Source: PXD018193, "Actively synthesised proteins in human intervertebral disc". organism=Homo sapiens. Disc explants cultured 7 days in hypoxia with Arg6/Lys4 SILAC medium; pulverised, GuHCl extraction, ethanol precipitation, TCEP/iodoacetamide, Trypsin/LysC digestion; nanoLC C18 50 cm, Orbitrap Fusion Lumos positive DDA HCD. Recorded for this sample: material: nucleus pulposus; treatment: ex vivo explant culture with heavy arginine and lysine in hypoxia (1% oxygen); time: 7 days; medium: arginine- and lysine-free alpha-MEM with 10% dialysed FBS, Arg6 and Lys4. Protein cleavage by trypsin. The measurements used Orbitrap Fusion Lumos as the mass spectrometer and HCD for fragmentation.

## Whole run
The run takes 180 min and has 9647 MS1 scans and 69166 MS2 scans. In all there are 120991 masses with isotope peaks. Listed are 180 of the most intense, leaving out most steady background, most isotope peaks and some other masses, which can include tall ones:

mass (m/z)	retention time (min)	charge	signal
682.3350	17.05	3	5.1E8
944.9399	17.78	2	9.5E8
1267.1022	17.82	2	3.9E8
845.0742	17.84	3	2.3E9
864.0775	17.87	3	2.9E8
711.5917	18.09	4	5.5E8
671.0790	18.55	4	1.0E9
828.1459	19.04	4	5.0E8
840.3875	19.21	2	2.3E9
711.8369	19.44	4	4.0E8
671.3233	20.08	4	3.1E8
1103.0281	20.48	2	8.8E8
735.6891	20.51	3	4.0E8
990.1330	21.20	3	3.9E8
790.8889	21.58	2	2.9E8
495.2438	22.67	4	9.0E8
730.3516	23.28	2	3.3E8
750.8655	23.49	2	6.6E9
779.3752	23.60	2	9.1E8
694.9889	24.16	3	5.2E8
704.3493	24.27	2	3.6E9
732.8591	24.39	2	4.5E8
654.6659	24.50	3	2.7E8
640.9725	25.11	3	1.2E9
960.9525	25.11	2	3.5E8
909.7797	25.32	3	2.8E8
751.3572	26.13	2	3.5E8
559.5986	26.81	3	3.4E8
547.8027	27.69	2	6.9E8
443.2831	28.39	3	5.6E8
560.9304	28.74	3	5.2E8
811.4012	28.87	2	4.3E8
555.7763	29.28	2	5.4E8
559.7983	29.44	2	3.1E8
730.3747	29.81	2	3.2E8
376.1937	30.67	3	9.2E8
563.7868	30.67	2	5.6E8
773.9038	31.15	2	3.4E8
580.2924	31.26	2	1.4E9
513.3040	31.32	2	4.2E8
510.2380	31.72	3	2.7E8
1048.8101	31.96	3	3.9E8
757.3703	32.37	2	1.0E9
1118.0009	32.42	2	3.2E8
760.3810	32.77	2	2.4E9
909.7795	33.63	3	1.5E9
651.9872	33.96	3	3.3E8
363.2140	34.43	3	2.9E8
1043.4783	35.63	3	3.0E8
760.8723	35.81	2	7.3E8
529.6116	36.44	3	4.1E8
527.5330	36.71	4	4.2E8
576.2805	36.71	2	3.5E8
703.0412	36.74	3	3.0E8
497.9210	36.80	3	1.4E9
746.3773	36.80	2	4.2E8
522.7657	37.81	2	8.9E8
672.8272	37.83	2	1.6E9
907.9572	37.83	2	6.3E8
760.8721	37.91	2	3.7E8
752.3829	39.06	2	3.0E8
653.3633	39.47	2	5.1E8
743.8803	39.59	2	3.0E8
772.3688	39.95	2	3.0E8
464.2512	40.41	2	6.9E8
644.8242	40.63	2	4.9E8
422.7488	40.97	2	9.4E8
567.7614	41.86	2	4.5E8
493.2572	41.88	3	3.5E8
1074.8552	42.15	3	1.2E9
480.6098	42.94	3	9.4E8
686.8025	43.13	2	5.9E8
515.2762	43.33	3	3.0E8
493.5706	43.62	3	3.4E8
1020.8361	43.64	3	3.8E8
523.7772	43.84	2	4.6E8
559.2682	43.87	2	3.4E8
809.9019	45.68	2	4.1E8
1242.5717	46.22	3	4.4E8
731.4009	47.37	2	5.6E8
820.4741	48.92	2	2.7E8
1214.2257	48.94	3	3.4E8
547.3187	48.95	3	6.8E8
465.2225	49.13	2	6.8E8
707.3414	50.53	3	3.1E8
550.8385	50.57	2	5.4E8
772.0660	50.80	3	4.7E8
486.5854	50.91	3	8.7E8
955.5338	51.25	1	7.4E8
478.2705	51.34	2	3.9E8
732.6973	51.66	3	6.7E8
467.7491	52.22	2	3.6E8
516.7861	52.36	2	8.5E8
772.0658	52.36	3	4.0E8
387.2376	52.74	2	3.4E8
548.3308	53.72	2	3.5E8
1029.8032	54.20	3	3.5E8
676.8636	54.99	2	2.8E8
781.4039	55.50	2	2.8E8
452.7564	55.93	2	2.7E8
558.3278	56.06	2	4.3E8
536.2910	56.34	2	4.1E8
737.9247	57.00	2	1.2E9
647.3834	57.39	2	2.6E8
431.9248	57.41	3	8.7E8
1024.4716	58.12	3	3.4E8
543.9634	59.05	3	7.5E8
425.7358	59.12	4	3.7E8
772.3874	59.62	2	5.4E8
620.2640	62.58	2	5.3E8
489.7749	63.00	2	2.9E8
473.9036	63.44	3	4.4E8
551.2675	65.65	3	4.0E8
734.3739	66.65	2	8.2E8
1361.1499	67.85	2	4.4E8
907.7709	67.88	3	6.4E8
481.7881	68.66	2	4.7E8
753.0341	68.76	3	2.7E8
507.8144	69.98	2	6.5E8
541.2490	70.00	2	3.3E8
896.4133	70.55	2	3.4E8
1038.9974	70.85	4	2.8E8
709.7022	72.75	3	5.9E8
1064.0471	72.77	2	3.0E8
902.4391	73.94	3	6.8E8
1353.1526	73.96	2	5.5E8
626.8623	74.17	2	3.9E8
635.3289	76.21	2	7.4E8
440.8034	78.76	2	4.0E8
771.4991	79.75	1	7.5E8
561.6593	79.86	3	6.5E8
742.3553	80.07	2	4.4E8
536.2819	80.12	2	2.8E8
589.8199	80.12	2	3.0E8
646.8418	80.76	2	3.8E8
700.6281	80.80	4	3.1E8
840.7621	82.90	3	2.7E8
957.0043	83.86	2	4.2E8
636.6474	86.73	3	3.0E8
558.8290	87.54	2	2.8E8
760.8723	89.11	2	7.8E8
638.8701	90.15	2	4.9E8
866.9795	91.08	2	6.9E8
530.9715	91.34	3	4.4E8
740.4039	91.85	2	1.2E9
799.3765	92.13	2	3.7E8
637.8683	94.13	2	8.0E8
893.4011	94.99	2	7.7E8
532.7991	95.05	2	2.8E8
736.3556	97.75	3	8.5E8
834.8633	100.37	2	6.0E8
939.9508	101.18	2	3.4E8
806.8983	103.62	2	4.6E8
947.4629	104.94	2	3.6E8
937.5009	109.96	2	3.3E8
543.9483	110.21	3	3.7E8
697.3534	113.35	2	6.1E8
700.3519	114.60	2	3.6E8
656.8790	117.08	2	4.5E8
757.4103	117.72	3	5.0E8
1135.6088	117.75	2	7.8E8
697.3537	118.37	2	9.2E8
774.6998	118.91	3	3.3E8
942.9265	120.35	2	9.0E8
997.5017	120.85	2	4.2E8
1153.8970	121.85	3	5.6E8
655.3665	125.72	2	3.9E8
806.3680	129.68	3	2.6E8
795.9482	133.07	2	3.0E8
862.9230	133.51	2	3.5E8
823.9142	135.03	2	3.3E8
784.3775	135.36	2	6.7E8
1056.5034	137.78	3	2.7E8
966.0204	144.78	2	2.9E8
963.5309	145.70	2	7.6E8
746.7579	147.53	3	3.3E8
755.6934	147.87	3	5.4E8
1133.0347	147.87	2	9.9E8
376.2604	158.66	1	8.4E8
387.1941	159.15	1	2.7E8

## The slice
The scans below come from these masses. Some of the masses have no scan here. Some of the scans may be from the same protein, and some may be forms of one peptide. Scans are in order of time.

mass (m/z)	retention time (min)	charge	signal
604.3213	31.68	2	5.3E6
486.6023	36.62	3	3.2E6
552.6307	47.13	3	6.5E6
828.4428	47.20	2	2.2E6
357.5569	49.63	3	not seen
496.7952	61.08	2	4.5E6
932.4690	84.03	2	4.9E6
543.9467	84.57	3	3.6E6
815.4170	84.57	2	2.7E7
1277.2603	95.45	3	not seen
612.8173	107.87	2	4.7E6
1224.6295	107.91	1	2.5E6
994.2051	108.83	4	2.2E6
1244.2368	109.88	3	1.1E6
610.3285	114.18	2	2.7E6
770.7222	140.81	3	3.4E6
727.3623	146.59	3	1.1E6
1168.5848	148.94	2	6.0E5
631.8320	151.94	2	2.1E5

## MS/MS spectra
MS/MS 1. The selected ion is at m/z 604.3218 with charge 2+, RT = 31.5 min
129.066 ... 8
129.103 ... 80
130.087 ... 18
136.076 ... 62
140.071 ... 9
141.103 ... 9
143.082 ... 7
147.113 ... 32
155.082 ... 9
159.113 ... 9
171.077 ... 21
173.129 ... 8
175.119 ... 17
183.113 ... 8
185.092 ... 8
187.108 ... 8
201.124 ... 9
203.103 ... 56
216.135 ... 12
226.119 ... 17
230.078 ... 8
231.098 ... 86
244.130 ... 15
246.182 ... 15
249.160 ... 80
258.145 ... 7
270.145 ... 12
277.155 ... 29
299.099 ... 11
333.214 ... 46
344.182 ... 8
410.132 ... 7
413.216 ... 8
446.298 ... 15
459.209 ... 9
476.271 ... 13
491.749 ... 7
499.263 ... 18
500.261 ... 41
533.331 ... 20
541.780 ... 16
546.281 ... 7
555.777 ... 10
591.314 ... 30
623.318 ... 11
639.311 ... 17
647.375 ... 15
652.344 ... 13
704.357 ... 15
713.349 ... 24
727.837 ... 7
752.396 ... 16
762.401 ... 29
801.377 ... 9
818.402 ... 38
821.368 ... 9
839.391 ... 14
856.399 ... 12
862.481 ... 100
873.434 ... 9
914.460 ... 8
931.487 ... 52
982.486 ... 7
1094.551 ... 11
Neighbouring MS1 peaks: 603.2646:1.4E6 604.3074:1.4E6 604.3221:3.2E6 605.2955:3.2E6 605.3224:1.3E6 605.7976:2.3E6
Best candidate: LYLNNNSIEK
Estimated probability: 99%
Protein: Prolargin (PRELP, P51888)
Peaks accounted for:
ion	m/z
y1-H2O	129.10
a2	249.16
imm Y	136.08
y8	931.49
y7	818.40
y1	147.11
b2	277.16
y1-NH3	130.09
y6	704.36
y4	476.27
y9	1094.55
y2-H2O	258.15

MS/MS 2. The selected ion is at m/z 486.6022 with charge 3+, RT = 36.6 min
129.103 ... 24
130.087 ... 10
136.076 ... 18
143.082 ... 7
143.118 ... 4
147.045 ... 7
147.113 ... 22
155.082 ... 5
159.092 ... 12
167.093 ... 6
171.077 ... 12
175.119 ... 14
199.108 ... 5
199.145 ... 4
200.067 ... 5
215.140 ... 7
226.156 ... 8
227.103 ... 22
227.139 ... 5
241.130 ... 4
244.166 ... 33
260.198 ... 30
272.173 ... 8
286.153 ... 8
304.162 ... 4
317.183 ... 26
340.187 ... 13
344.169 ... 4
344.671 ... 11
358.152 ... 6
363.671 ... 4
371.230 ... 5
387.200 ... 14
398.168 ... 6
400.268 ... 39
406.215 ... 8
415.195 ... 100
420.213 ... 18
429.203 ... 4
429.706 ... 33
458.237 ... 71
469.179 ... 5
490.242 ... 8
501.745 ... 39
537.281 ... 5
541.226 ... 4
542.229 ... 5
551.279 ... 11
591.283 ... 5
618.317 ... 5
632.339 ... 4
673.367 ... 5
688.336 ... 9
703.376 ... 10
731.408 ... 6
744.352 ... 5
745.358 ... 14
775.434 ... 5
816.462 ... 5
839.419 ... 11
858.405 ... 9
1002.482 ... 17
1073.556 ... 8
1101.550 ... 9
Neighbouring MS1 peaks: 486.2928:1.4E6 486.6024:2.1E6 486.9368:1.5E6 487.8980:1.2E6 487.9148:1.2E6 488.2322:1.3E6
Best candidate: HGDRYPLYVIPK
Estimated probability: 99%
Protein: 2-phosphoxylose phosphatase 1 (PXYLP1, Q8TE99)
Peaks accounted for:
ion	m/z
b8^2	501.75
y2	244.17
y1-H2O	129.10
y1	147.11
imm Y	136.08
b7^2	420.21
b8	1002.48
b9^2	551.28
b7	839.42
y1-NH3	130.09
b9	1101.55
y2-H2O	226.16
a9	1073.56
a2	167.09
y2-NH3	227.14
b6^2	363.67

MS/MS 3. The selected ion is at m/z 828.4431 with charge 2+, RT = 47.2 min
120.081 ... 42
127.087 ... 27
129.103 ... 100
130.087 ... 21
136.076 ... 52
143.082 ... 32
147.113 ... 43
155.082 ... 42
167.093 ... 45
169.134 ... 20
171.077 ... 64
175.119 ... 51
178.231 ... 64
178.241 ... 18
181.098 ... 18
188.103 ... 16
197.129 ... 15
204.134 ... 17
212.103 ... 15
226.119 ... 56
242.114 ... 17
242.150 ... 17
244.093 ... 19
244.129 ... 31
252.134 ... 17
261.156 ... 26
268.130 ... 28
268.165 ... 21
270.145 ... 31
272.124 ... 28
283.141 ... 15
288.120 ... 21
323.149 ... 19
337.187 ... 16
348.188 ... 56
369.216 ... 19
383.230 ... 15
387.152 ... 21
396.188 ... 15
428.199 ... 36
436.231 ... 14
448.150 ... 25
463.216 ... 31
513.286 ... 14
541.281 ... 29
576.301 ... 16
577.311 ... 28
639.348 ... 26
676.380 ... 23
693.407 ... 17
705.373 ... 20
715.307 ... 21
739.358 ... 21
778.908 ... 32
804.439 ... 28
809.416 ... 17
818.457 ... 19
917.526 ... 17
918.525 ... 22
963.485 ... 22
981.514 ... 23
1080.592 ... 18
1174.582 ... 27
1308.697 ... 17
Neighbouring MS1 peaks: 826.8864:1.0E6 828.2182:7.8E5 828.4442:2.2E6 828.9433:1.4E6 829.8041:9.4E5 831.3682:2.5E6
Best candidate: VPTAIH[+57.0215]QLYLDSNK
Estimated probability: 90%
Protein: Prolargin (PRELP, P51888)
Peaks accounted for:
ion	m/z
y1-H2O	129.10
y3	348.19
imm Y	136.08
y1	147.11
y13^2	778.91
internal-PTA	270.15
y2-NH3	244.13
y4	463.22
b7	804.44
internal-PTAIH[+57.0215]	577.31
y9	1174.58
y2	261.16
b6	676.38
y8-NH3	963.49
y6	739.36
y1-NH3	130.09
internal-PTAIH[+57.0215]Q	705.37
a2	169.13
b4	369.22
b9	1080.59
internal-PTA-H2O	252.13
b8	917.53
b11	1308.70
y5	576.30
b2	197.13
internal-PTAI	383.23
internal-IH[+57.0215]Q	436.23

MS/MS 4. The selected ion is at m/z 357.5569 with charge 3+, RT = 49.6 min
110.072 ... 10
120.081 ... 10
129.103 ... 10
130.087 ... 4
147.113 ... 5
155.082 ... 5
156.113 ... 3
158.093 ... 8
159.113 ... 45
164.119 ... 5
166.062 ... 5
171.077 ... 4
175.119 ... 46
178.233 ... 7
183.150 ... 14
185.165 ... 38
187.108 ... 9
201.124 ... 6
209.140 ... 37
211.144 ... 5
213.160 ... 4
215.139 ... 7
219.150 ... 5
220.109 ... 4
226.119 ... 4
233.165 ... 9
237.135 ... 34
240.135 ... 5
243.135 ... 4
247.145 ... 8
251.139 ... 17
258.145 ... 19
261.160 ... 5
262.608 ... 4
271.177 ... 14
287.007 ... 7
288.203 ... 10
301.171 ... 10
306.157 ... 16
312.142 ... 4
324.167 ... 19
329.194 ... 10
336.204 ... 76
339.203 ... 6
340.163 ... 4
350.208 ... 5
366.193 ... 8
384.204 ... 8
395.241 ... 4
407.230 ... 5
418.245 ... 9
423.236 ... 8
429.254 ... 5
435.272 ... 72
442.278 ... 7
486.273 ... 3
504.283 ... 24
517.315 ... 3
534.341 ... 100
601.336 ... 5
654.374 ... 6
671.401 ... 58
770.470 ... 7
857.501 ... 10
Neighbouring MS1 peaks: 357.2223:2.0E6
Best candidate: LVSVHVFIR picked at isotope +1
Estimated probability: 99%
Protein: 2-phosphoxylose phosphatase 1 (PXYLP1, Q8TE99)
Peaks accounted for:
ion	m/z
y4	534.34
y5^2	336.20
y3	435.27
y5	671.40
y1	175.12
internal-VS-CO	159.11
a2	185.17
internal-VH-CO	209.14
internal-VH	237.14
internal-SVH	324.17
internal-SVH-H2O	306.16
y2-NH3	271.18
y2	288.20
imm F	120.08
y7	857.50
imm H	110.07
internal-FI-CO	233.17
internal-VS	187.11
y3-NH3	418.25
y1-NH3	158.09
internal-VSVH	423.24
internal-VF	247.15
internal-HVF	384.20
y6	770.47
y5-NH3	654.37
y7^2	429.25
internal-FI	261.16
internal-VF-CO	219.15
b2	213.16
y4-NH3	517.32

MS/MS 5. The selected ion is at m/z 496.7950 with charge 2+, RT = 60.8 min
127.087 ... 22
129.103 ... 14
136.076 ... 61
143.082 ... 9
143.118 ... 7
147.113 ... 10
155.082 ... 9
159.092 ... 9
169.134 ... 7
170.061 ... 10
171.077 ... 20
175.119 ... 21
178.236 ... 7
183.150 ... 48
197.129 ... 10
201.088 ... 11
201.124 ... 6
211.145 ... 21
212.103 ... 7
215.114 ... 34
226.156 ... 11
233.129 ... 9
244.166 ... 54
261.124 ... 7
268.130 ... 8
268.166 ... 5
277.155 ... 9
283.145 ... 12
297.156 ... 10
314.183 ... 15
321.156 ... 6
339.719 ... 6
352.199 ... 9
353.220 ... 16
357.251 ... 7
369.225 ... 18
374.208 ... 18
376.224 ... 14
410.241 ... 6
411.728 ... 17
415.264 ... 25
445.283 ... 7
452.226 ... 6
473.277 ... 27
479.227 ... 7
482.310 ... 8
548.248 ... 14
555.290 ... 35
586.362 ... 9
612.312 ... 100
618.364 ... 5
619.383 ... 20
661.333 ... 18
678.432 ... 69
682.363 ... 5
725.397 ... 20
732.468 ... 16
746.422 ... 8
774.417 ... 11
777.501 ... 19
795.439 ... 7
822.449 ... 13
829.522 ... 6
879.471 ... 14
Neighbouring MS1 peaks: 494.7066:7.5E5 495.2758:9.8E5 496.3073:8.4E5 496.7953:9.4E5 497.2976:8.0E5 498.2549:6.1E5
Against scan 2, the neutral mass is about 465.21 Da lighter. The peaks in common include scan 2's y1 and y2. Shifted by that mass: scan 2's b7 to 374.21 (b3 here).
Best candidate: YPLYVIPK
Estimated probability: 99%
Protein: 2-phosphoxylose phosphatase 1 (PXYLP1, Q8TE99)
Peaks accounted for:
ion	m/z
imm Y	136.08
y2	244.17
internal-PLYV	473.28
y7^2	415.26
y5	619.38
b3	374.21
y6	732.47
internal-LYV	376.22
y1-H2O	129.10
y2-H2O	226.16
y1	147.11
internal-PLYVI	586.36
a2	233.13
y3	357.25
b2	261.12
y7	829.52

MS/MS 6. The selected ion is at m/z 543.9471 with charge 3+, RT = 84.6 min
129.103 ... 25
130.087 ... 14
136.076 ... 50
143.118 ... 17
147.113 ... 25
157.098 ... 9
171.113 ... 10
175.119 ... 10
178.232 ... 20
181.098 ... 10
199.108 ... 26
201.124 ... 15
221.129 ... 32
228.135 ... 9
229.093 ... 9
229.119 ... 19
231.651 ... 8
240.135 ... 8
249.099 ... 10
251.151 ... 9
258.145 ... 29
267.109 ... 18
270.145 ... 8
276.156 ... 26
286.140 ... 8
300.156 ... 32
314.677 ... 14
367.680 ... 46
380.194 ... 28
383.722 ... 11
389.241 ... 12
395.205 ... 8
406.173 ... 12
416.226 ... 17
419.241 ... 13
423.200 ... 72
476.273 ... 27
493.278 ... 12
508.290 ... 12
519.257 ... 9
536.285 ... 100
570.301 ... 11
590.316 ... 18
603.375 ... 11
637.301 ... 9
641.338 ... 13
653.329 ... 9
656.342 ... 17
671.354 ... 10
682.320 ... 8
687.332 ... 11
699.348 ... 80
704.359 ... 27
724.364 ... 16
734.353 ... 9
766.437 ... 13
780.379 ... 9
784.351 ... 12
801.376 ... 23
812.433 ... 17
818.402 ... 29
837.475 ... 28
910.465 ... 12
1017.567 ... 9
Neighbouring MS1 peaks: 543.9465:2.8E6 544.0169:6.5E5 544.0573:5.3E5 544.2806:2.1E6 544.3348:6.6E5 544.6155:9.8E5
Against scan 1, the neutral mass is about 422.19 Da heavier. Recurring here: that scan's y1, y4, y6 and y7. Moved by the same mass: that scan's b2 to 699.35 (b5 here).
Best candidate: [+43.0058]-LEHLYLNNNSIEK
Estimated probability: 90%
Protein: Prolargin (PRELP, P51888)
Peaks accounted for:
ion	m/z
b4	536.29
b5	699.35
b3	423.20
imm Y	136.08
a2	258.15
y7	818.40
internal-EHL	380.19
y4	476.27
y6	704.36
y2	276.16
a1	129.10
y1	147.11
y7-NH3	801.38
internal-EH	267.11
y5	590.32
b6	812.43
internal-SI	201.12
y1-NH3	130.09
y3	389.24
a4	508.29
y6-NH3	687.33
internal-EH-H2O	249.10
a5	671.35
b1	157.10
internal-HL	251.15
internal-LN	228.14
internal-NN	229.09
a3	395.21
b2	286.14

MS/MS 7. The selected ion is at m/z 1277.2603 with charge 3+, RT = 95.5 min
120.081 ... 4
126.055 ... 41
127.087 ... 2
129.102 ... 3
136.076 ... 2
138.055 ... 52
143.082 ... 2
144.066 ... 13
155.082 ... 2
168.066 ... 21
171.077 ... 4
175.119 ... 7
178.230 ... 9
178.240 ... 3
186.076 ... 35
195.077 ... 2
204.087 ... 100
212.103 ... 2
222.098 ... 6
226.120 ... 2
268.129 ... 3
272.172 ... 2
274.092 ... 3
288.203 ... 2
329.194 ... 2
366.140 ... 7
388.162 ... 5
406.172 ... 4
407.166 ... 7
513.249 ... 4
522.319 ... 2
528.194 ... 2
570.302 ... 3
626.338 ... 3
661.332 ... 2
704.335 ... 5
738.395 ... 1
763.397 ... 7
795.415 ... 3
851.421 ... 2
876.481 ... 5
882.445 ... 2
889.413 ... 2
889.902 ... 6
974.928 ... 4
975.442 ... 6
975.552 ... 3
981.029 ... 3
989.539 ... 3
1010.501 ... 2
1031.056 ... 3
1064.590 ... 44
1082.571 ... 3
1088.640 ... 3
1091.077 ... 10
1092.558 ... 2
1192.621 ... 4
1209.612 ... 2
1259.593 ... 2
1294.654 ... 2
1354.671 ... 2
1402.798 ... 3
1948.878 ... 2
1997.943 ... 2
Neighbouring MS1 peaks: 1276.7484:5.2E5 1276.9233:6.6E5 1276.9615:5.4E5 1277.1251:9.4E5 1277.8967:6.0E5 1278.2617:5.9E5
Best candidate: NSFNISNLLVLHLSHNR carrying about 1851 Da of N-glycan of unsettled composition, taking the precursor as the M+1 isotope peak
Estimated probability: 90%
Protein: Prolargin (PRELP, P51888)
Peaks accounted for:
ion	m/z
ox HexNAc	204.09
ox HexNAc fragment	138.06
ox HexNAc-H2O	186.08
ox HexNAc-2H2O	168.07
ox HexNAc fragment	144.07
Y1^2	1091.08
y6	763.40
ox HexHexNAc	366.14
y1	175.12
y7	876.48
imm F	120.08
Y2^2	1192.62
y4	513.25
Y0^2	989.54
y9	1088.64
Y2^3	795.42
y5	626.34
y8	975.55
y12	1402.80
Y4^2	1354.67
ox Hex2HexNAc	528.19

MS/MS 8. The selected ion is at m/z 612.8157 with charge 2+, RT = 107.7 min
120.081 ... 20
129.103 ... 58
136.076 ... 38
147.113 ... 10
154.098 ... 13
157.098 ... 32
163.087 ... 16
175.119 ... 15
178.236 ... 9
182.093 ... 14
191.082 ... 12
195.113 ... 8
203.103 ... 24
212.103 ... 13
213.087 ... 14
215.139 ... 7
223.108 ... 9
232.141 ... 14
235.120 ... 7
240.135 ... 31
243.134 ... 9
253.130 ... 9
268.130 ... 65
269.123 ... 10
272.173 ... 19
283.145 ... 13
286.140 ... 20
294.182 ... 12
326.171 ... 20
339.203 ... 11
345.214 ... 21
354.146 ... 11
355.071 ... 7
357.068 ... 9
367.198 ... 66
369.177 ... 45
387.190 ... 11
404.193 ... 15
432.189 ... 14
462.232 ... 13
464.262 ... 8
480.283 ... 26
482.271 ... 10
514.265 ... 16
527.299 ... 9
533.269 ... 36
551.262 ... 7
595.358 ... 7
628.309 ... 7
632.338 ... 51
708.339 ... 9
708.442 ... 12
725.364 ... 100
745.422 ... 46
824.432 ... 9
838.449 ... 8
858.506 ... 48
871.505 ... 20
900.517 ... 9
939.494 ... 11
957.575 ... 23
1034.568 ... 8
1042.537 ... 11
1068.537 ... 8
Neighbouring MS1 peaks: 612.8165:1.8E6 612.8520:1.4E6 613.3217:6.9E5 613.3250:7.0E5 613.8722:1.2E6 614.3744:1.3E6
Best candidate: [+43.0058]-IETIPNGYFK
Estimated probability: 90%
Protein: Prolargin (PRELP, P51888)
Peaks accounted for:
ion	m/z
y6	725.36
b2-H2O	268.13
a1	129.10
b3-H2O	369.18
imm Y	136.08
b1	157.10
b2	286.14
imm F	120.08
y4	514.27
internal-PNGY	432.19
y2	294.18
b3	387.19
y8	939.49
y1	147.11
internal-PNG	269.12
y6-NH3	708.34
y7	838.45
y9	1068.54
y5	628.31

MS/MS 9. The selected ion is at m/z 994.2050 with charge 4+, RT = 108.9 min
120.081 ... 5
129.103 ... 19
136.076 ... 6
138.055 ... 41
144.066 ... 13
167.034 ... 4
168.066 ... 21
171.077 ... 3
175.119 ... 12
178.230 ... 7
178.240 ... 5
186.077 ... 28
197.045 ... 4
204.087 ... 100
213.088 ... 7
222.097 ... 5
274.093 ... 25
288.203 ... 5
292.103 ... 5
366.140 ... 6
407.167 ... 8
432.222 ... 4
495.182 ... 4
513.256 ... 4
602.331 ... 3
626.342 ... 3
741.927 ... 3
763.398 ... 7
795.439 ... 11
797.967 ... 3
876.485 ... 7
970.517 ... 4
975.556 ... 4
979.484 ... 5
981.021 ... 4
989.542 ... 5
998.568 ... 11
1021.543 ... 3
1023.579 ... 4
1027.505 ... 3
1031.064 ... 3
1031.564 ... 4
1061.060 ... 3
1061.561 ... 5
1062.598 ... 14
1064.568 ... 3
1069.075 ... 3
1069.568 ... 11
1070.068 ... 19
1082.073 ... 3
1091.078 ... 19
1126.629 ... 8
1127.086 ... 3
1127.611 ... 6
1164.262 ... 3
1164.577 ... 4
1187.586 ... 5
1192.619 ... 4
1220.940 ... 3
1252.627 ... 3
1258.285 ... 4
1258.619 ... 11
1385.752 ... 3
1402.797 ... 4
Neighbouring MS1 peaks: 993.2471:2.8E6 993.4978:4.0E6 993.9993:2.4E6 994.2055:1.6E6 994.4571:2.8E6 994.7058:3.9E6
Best candidate: NSFN[+1995.7301]ISNLLVLHLSHNR
Estimated probability: 90%
Protein: Prolargin (PRELP, P51888)
Peaks accounted for:
ion	m/z
ox HexNAc	204.09
ox HexNAc fragment	138.06
ox HexNAc-H2O	186.08
ox NeuAc-H2O	274.09
ox HexNAc-2H2O	168.07
Y1^2	1091.08
ox HexNAc fragment	144.07
y1	175.12
y7	876.49
y6	763.40
ox HexHexNAc	366.14
imm F	120.08
ox NeuAc	292.10
Y0^2	989.54
Y2^2	1192.62
y4	513.26
y12	1402.80
y8	975.56
y5	626.34

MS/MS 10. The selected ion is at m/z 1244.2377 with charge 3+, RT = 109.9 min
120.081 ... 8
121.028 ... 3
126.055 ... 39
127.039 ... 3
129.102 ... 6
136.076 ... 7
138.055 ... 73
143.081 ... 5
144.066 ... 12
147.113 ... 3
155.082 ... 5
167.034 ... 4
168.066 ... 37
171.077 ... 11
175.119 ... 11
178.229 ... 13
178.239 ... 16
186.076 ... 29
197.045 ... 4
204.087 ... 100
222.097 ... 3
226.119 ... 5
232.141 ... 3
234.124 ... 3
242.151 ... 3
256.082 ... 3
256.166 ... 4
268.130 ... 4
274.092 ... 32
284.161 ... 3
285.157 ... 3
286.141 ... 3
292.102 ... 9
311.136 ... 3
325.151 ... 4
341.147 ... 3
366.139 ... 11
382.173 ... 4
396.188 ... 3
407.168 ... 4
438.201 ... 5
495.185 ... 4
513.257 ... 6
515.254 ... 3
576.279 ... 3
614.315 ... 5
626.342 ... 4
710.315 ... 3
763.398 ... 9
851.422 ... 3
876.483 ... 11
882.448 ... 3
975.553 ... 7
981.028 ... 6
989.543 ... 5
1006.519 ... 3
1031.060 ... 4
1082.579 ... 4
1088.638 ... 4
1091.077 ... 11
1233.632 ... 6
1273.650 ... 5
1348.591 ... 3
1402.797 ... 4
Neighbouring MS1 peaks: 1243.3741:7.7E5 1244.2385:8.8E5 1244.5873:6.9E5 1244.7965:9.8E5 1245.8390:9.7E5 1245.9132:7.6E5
Best candidate: NSFN[+1751.6242]ISNLLVLHLSHNR picked at isotope +1
Estimated probability: 90%
Protein: Prolargin (PRELP, P51888)
Peaks accounted for:
ion	m/z
ox HexNAc	204.09
ox HexNAc fragment	138.06
ox HexNAc-2H2O	168.07
ox NeuAc-H2O	274.09
ox HexNAc-H2O	186.08
ox HexNAc fragment	144.07
ox HexHexNAc	366.14
Y1^2	1091.08
y1	175.12
y7	876.48
ox NeuAc	292.10
y6	763.40
imm F	120.08
y8	975.55
y4	513.26
Y0^2	989.54
Y3^2	1273.65
y5	626.34
y12	1402.80
y9	1088.64
b5	576.28

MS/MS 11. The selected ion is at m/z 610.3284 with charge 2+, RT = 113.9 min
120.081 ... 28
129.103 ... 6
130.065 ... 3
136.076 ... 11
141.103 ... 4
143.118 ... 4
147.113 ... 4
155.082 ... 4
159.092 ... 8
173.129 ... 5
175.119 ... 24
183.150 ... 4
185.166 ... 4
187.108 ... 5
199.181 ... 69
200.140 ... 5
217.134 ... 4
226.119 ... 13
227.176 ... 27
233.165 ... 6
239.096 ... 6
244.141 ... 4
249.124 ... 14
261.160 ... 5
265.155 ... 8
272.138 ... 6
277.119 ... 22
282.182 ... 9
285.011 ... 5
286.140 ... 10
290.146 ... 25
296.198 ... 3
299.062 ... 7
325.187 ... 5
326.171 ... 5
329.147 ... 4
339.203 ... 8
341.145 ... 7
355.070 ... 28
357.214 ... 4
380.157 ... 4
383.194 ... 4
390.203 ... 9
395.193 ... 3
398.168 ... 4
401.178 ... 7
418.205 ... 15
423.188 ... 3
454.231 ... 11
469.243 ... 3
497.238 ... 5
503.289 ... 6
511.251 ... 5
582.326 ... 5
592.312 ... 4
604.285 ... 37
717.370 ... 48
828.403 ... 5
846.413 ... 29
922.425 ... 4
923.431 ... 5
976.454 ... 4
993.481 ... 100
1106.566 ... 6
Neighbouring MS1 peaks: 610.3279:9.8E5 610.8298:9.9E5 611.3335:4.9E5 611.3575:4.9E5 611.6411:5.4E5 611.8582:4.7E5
Best candidate: LIFELWQDR
Estimated probability: 99%
Protein: 2-phosphoxylose phosphatase 1 (PXYLP1, Q8TE99)
Peaks accounted for:
ion	m/z
y7	993.48
a2	199.18
y5	717.37
y4	604.29
y6	846.41
imm F	120.08
b2	227.18
y2	290.15
y1	175.12
internal-FE	277.12
y3	418.21
internal-FE-CO	249.12
internal-IFE	390.20
imm W	159.09
y3-NH3	401.18
internal-IF-CO	233.17
y8	1106.57
b4	503.29
y2-H2O	272.14
internal-IF	261.16
y6-H2O	828.40
y7-NH3	976.45

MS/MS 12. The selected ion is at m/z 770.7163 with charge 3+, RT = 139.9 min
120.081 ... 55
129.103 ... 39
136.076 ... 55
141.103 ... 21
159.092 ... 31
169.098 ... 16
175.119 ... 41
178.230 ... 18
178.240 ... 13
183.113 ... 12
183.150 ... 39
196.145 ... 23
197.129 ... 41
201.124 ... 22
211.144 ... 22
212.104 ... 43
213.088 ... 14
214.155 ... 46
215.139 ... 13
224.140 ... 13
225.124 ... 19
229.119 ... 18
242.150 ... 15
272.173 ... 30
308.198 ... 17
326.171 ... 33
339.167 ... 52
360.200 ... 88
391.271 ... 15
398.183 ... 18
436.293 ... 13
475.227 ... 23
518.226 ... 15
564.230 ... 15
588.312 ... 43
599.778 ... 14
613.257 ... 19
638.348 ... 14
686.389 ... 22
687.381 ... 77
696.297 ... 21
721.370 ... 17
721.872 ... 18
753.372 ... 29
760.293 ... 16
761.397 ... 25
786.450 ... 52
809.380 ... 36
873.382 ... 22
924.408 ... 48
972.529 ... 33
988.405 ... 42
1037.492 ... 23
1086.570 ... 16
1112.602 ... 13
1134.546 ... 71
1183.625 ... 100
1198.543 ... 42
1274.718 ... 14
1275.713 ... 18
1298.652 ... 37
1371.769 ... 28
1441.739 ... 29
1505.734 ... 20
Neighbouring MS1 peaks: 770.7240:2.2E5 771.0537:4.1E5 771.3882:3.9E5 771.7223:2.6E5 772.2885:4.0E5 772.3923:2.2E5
Best candidate: LDGN[+0.9840]YLKPPIPLDLM[+15.9949]MC[+57.0215]FR
Estimated probability: 90%
Next best: LDGN[+0.9840]YLKPPIPLDLMM[+15.9949]C[+57.0215]FR (5%)
Positional isomers that this scan does not fully resolve.
Protein: Prolargin (PRELP, P51888)
Peaks accounted for, assuming the first:
ion	m/z
y9-CH4SO	1134.55
imm F	120.08
imm Y	136.08
y7-CH4SO	924.41
y7	988.41
y9	1198.54
y1	175.12
y6-CH4SO	809.38
internal-PLD	326.17
y12^2	753.37
y12-CH4SO	1441.74
y8-CH4SO	1037.49
a2	201.12
y6	873.38
y5-CH4SO	696.30
y12	1505.73
y4	613.26
y12-CH4SO^2 isotope	721.87
b2	229.12
y12-CH4SO^2	721.37
internal-PPI	308.20
y5	760.29
b5	564.23
y9^2	599.78
internal-LKPP	436.29
b10	1112.60

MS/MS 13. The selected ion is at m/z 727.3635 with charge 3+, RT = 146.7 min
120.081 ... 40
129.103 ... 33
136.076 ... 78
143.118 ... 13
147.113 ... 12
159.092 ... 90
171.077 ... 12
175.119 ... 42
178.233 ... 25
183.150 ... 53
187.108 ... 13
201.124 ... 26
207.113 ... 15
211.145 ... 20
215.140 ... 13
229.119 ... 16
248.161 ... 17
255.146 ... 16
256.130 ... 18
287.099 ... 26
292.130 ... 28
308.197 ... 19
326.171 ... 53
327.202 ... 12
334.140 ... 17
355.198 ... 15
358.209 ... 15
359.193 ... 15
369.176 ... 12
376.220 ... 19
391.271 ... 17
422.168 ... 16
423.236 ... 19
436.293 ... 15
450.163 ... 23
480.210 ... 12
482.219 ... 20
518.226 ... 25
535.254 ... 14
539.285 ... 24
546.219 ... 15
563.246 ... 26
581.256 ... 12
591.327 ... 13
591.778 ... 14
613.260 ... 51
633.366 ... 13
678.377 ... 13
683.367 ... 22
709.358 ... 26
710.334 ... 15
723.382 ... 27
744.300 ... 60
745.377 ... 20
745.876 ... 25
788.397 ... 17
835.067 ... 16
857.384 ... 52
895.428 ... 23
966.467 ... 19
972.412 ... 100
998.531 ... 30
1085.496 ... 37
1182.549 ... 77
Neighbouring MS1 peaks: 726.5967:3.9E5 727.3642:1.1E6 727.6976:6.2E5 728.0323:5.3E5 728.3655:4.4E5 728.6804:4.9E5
Best candidate: DGNYLKPPIPLDLMMC[+57.0215]FR
Estimated probability: 99%
Protein: Prolargin (PRELP, P51888)
Peaks accounted for:
ion	m/z
y7	972.41
imm Y	136.08
y9	1182.55
y5	744.30
internal-PI-CO	183.15
internal-PLD	326.17
y6	857.38
y4	613.26
y1	175.12
imm F	120.08
y8	1085.50
b9	998.53
b5	563.25
b3	287.10
internal-LD-CO	201.12
y12^2 isotope	745.88
b4	450.16
y12^2	745.38
internal-PI	211.15
y3	482.22
internal-PPI	308.20
b7	788.40
a4	422.17
internal-LD	229.12
internal-LKPP	436.29
b5-NH3	546.22
a5	535.25
y9^2	591.78
internal-PPIPLD	633.37

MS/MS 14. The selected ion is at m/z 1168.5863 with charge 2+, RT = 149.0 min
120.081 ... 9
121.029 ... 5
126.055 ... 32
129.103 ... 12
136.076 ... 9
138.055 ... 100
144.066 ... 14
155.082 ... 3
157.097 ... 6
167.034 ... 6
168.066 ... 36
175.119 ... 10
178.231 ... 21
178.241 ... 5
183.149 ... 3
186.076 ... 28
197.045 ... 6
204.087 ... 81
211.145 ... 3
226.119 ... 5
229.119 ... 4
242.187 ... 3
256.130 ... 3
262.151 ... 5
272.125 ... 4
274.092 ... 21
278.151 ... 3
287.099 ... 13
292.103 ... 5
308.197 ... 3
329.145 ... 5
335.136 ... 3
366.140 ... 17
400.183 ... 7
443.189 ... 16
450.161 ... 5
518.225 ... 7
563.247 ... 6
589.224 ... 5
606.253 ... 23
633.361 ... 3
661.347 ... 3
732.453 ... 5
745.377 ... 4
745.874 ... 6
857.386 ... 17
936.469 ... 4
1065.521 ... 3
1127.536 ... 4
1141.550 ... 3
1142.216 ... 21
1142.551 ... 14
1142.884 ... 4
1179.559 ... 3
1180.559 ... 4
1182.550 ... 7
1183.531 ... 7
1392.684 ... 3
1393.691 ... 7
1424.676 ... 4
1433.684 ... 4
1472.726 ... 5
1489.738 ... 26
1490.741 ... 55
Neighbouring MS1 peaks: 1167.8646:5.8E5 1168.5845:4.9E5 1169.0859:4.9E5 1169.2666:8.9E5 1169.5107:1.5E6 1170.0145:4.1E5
Relative to scan 13, this peptide measures about 156.09 Da heavier. Recurring here: scan 13's y1, y6, y9 and y12^2. Moved by the same mass: that scan's b3 to 443.19 (b4 here), b4 to 606.25 (b5 here).
Best candidate: [+43.0058]-LDGNYLKPPIPLDLMMC[+57.0215]FR
Estimated probability: 90%
Protein: Prolargin (PRELP, P51888)
Peaks accounted for:
ion	m/z
y12	1489.74
b5	606.25
y6	857.39
b4	443.19
internal-DGN	287.10
a1	129.10
y1	175.12
imm Y	136.08
imm F	120.08
y9	1182.55
y12^2 isotope	745.87
b1	157.10
y12-NH3	1472.73
b3	329.15
internal-DGNY	450.16
b5-NH3	589.22
b2	272.13
y12^2	745.38
internal-GNY	335.14
y11	1392.68
internal-PPIPLD	633.36
internal-PPI	308.20

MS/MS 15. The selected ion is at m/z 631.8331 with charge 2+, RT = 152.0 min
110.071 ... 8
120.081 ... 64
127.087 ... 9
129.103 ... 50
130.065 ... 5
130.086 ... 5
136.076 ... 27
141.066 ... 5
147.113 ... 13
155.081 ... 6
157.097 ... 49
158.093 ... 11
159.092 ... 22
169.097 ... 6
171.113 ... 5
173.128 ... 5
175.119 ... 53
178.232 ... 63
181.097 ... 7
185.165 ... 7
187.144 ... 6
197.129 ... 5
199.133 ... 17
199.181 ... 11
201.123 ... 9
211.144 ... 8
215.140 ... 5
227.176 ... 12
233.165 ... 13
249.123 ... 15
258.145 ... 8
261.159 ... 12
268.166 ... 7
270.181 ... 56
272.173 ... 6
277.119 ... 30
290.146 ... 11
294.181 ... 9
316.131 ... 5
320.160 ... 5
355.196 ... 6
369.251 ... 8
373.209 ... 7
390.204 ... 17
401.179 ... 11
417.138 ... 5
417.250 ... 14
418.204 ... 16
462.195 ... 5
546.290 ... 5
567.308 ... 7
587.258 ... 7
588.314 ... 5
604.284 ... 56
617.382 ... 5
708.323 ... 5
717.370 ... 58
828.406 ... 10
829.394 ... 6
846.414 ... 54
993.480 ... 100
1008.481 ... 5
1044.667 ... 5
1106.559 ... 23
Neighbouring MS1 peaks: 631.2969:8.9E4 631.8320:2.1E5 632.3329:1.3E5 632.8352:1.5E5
Compared with scan 11, this peptide measures about 43.01 Da heavier. Recurring here: scan 11's y1, y2, y3, y4, y5, y6, y7 and y8. Shifted by that mass: that scan's b2 to 270.18, b4 to 546.29.
Best candidate: [+43.0058]-LIFELWQDR
Estimated probability: 90%
Protein: 2-phosphoxylose phosphatase 1 (PXYLP1, Q8TE99)
Peaks accounted for:
ion	m/z
y7	993.48
imm F	120.08
y5	717.37
b2	270.18
y4	604.28
y6	846.41
y1	175.12
a1	129.10
b1	157.10
internal-FE	277.12
y8	1106.56
imm W	159.09
internal-IFE	390.20
y3	418.20
internal-FE-CO	249.12
b3	417.25
internal-IF-CO	233.17
internal-IF	261.16
y1-NH3	158.09
y3-NH3	401.18
y2	290.15
y6-H2O	828.41
y4-NH3	587.26
b4	546.29

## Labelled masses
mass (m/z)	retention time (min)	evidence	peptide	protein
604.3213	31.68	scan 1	LYLNNNSIEK	PRELP
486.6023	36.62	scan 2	HGDRYPLYVIPK	PXYLP1
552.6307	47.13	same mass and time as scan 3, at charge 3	VPTAIH[+57.0215]QLYLDSNK	PRELP
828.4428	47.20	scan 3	VPTAIH[+57.0215]QLYLDSNK	PRELP
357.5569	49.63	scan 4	LVSVHVFIR picked at isotope +1	PXYLP1
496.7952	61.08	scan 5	YPLYVIPK	PXYLP1
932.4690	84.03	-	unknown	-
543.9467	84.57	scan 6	[+43.0058]-LEHLYLNNNSIEK	PRELP
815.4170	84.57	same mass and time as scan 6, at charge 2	[+43.0058]-LEHLYLNNNSIEK	PRELP
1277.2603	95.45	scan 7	NSFNISNLLVLHLSHNR, glycosylated (about 1851 Da of glycan, composition uncertain), taking the precursor as the M+1 isotope peak	PRELP
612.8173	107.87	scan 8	[+43.0058]-IETIPNGYFK	PRELP
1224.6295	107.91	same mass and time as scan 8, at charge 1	[+43.0058]-IETIPNGYFK	PRELP
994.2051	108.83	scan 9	NSFN[+1995.7301]ISNLLVLHLSHNR	PRELP
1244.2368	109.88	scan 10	NSFN[+1751.6242]ISNLLVLHLSHNR picked at isotope +1	PRELP
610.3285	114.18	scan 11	LIFELWQDR	PXYLP1
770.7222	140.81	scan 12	LDGN[+0.9840]YLKPPIPLDLM[+15.9949]MC[+57.0215]FR (site uncertain)	PRELP
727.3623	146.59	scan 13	DGNYLKPPIPLDLMMC[+57.0215]FR	PRELP
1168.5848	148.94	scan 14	[+43.0058]-LDGNYLKPPIPLDLMMC[+57.0215]FR	PRELP
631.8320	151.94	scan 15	[+43.0058]-LIFELWQDR	PXYLP1

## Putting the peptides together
- Scans 1, 3, 6, 7, 8, 9, 10, 12, 13 and 14: 7 peptides of Prolargin (PRELP, P51888). These scans cover residues 240-263, 286-302, 313-325 and 357-375 of its 382 residues.
- Scans 2, 4, 5, 11 and 15: 4 peptides of 2-phosphoxylose phosphatase 1 (PXYLP1, Q8TE99). These scans cover residues 88-108 and 403-411 of its 480 residues.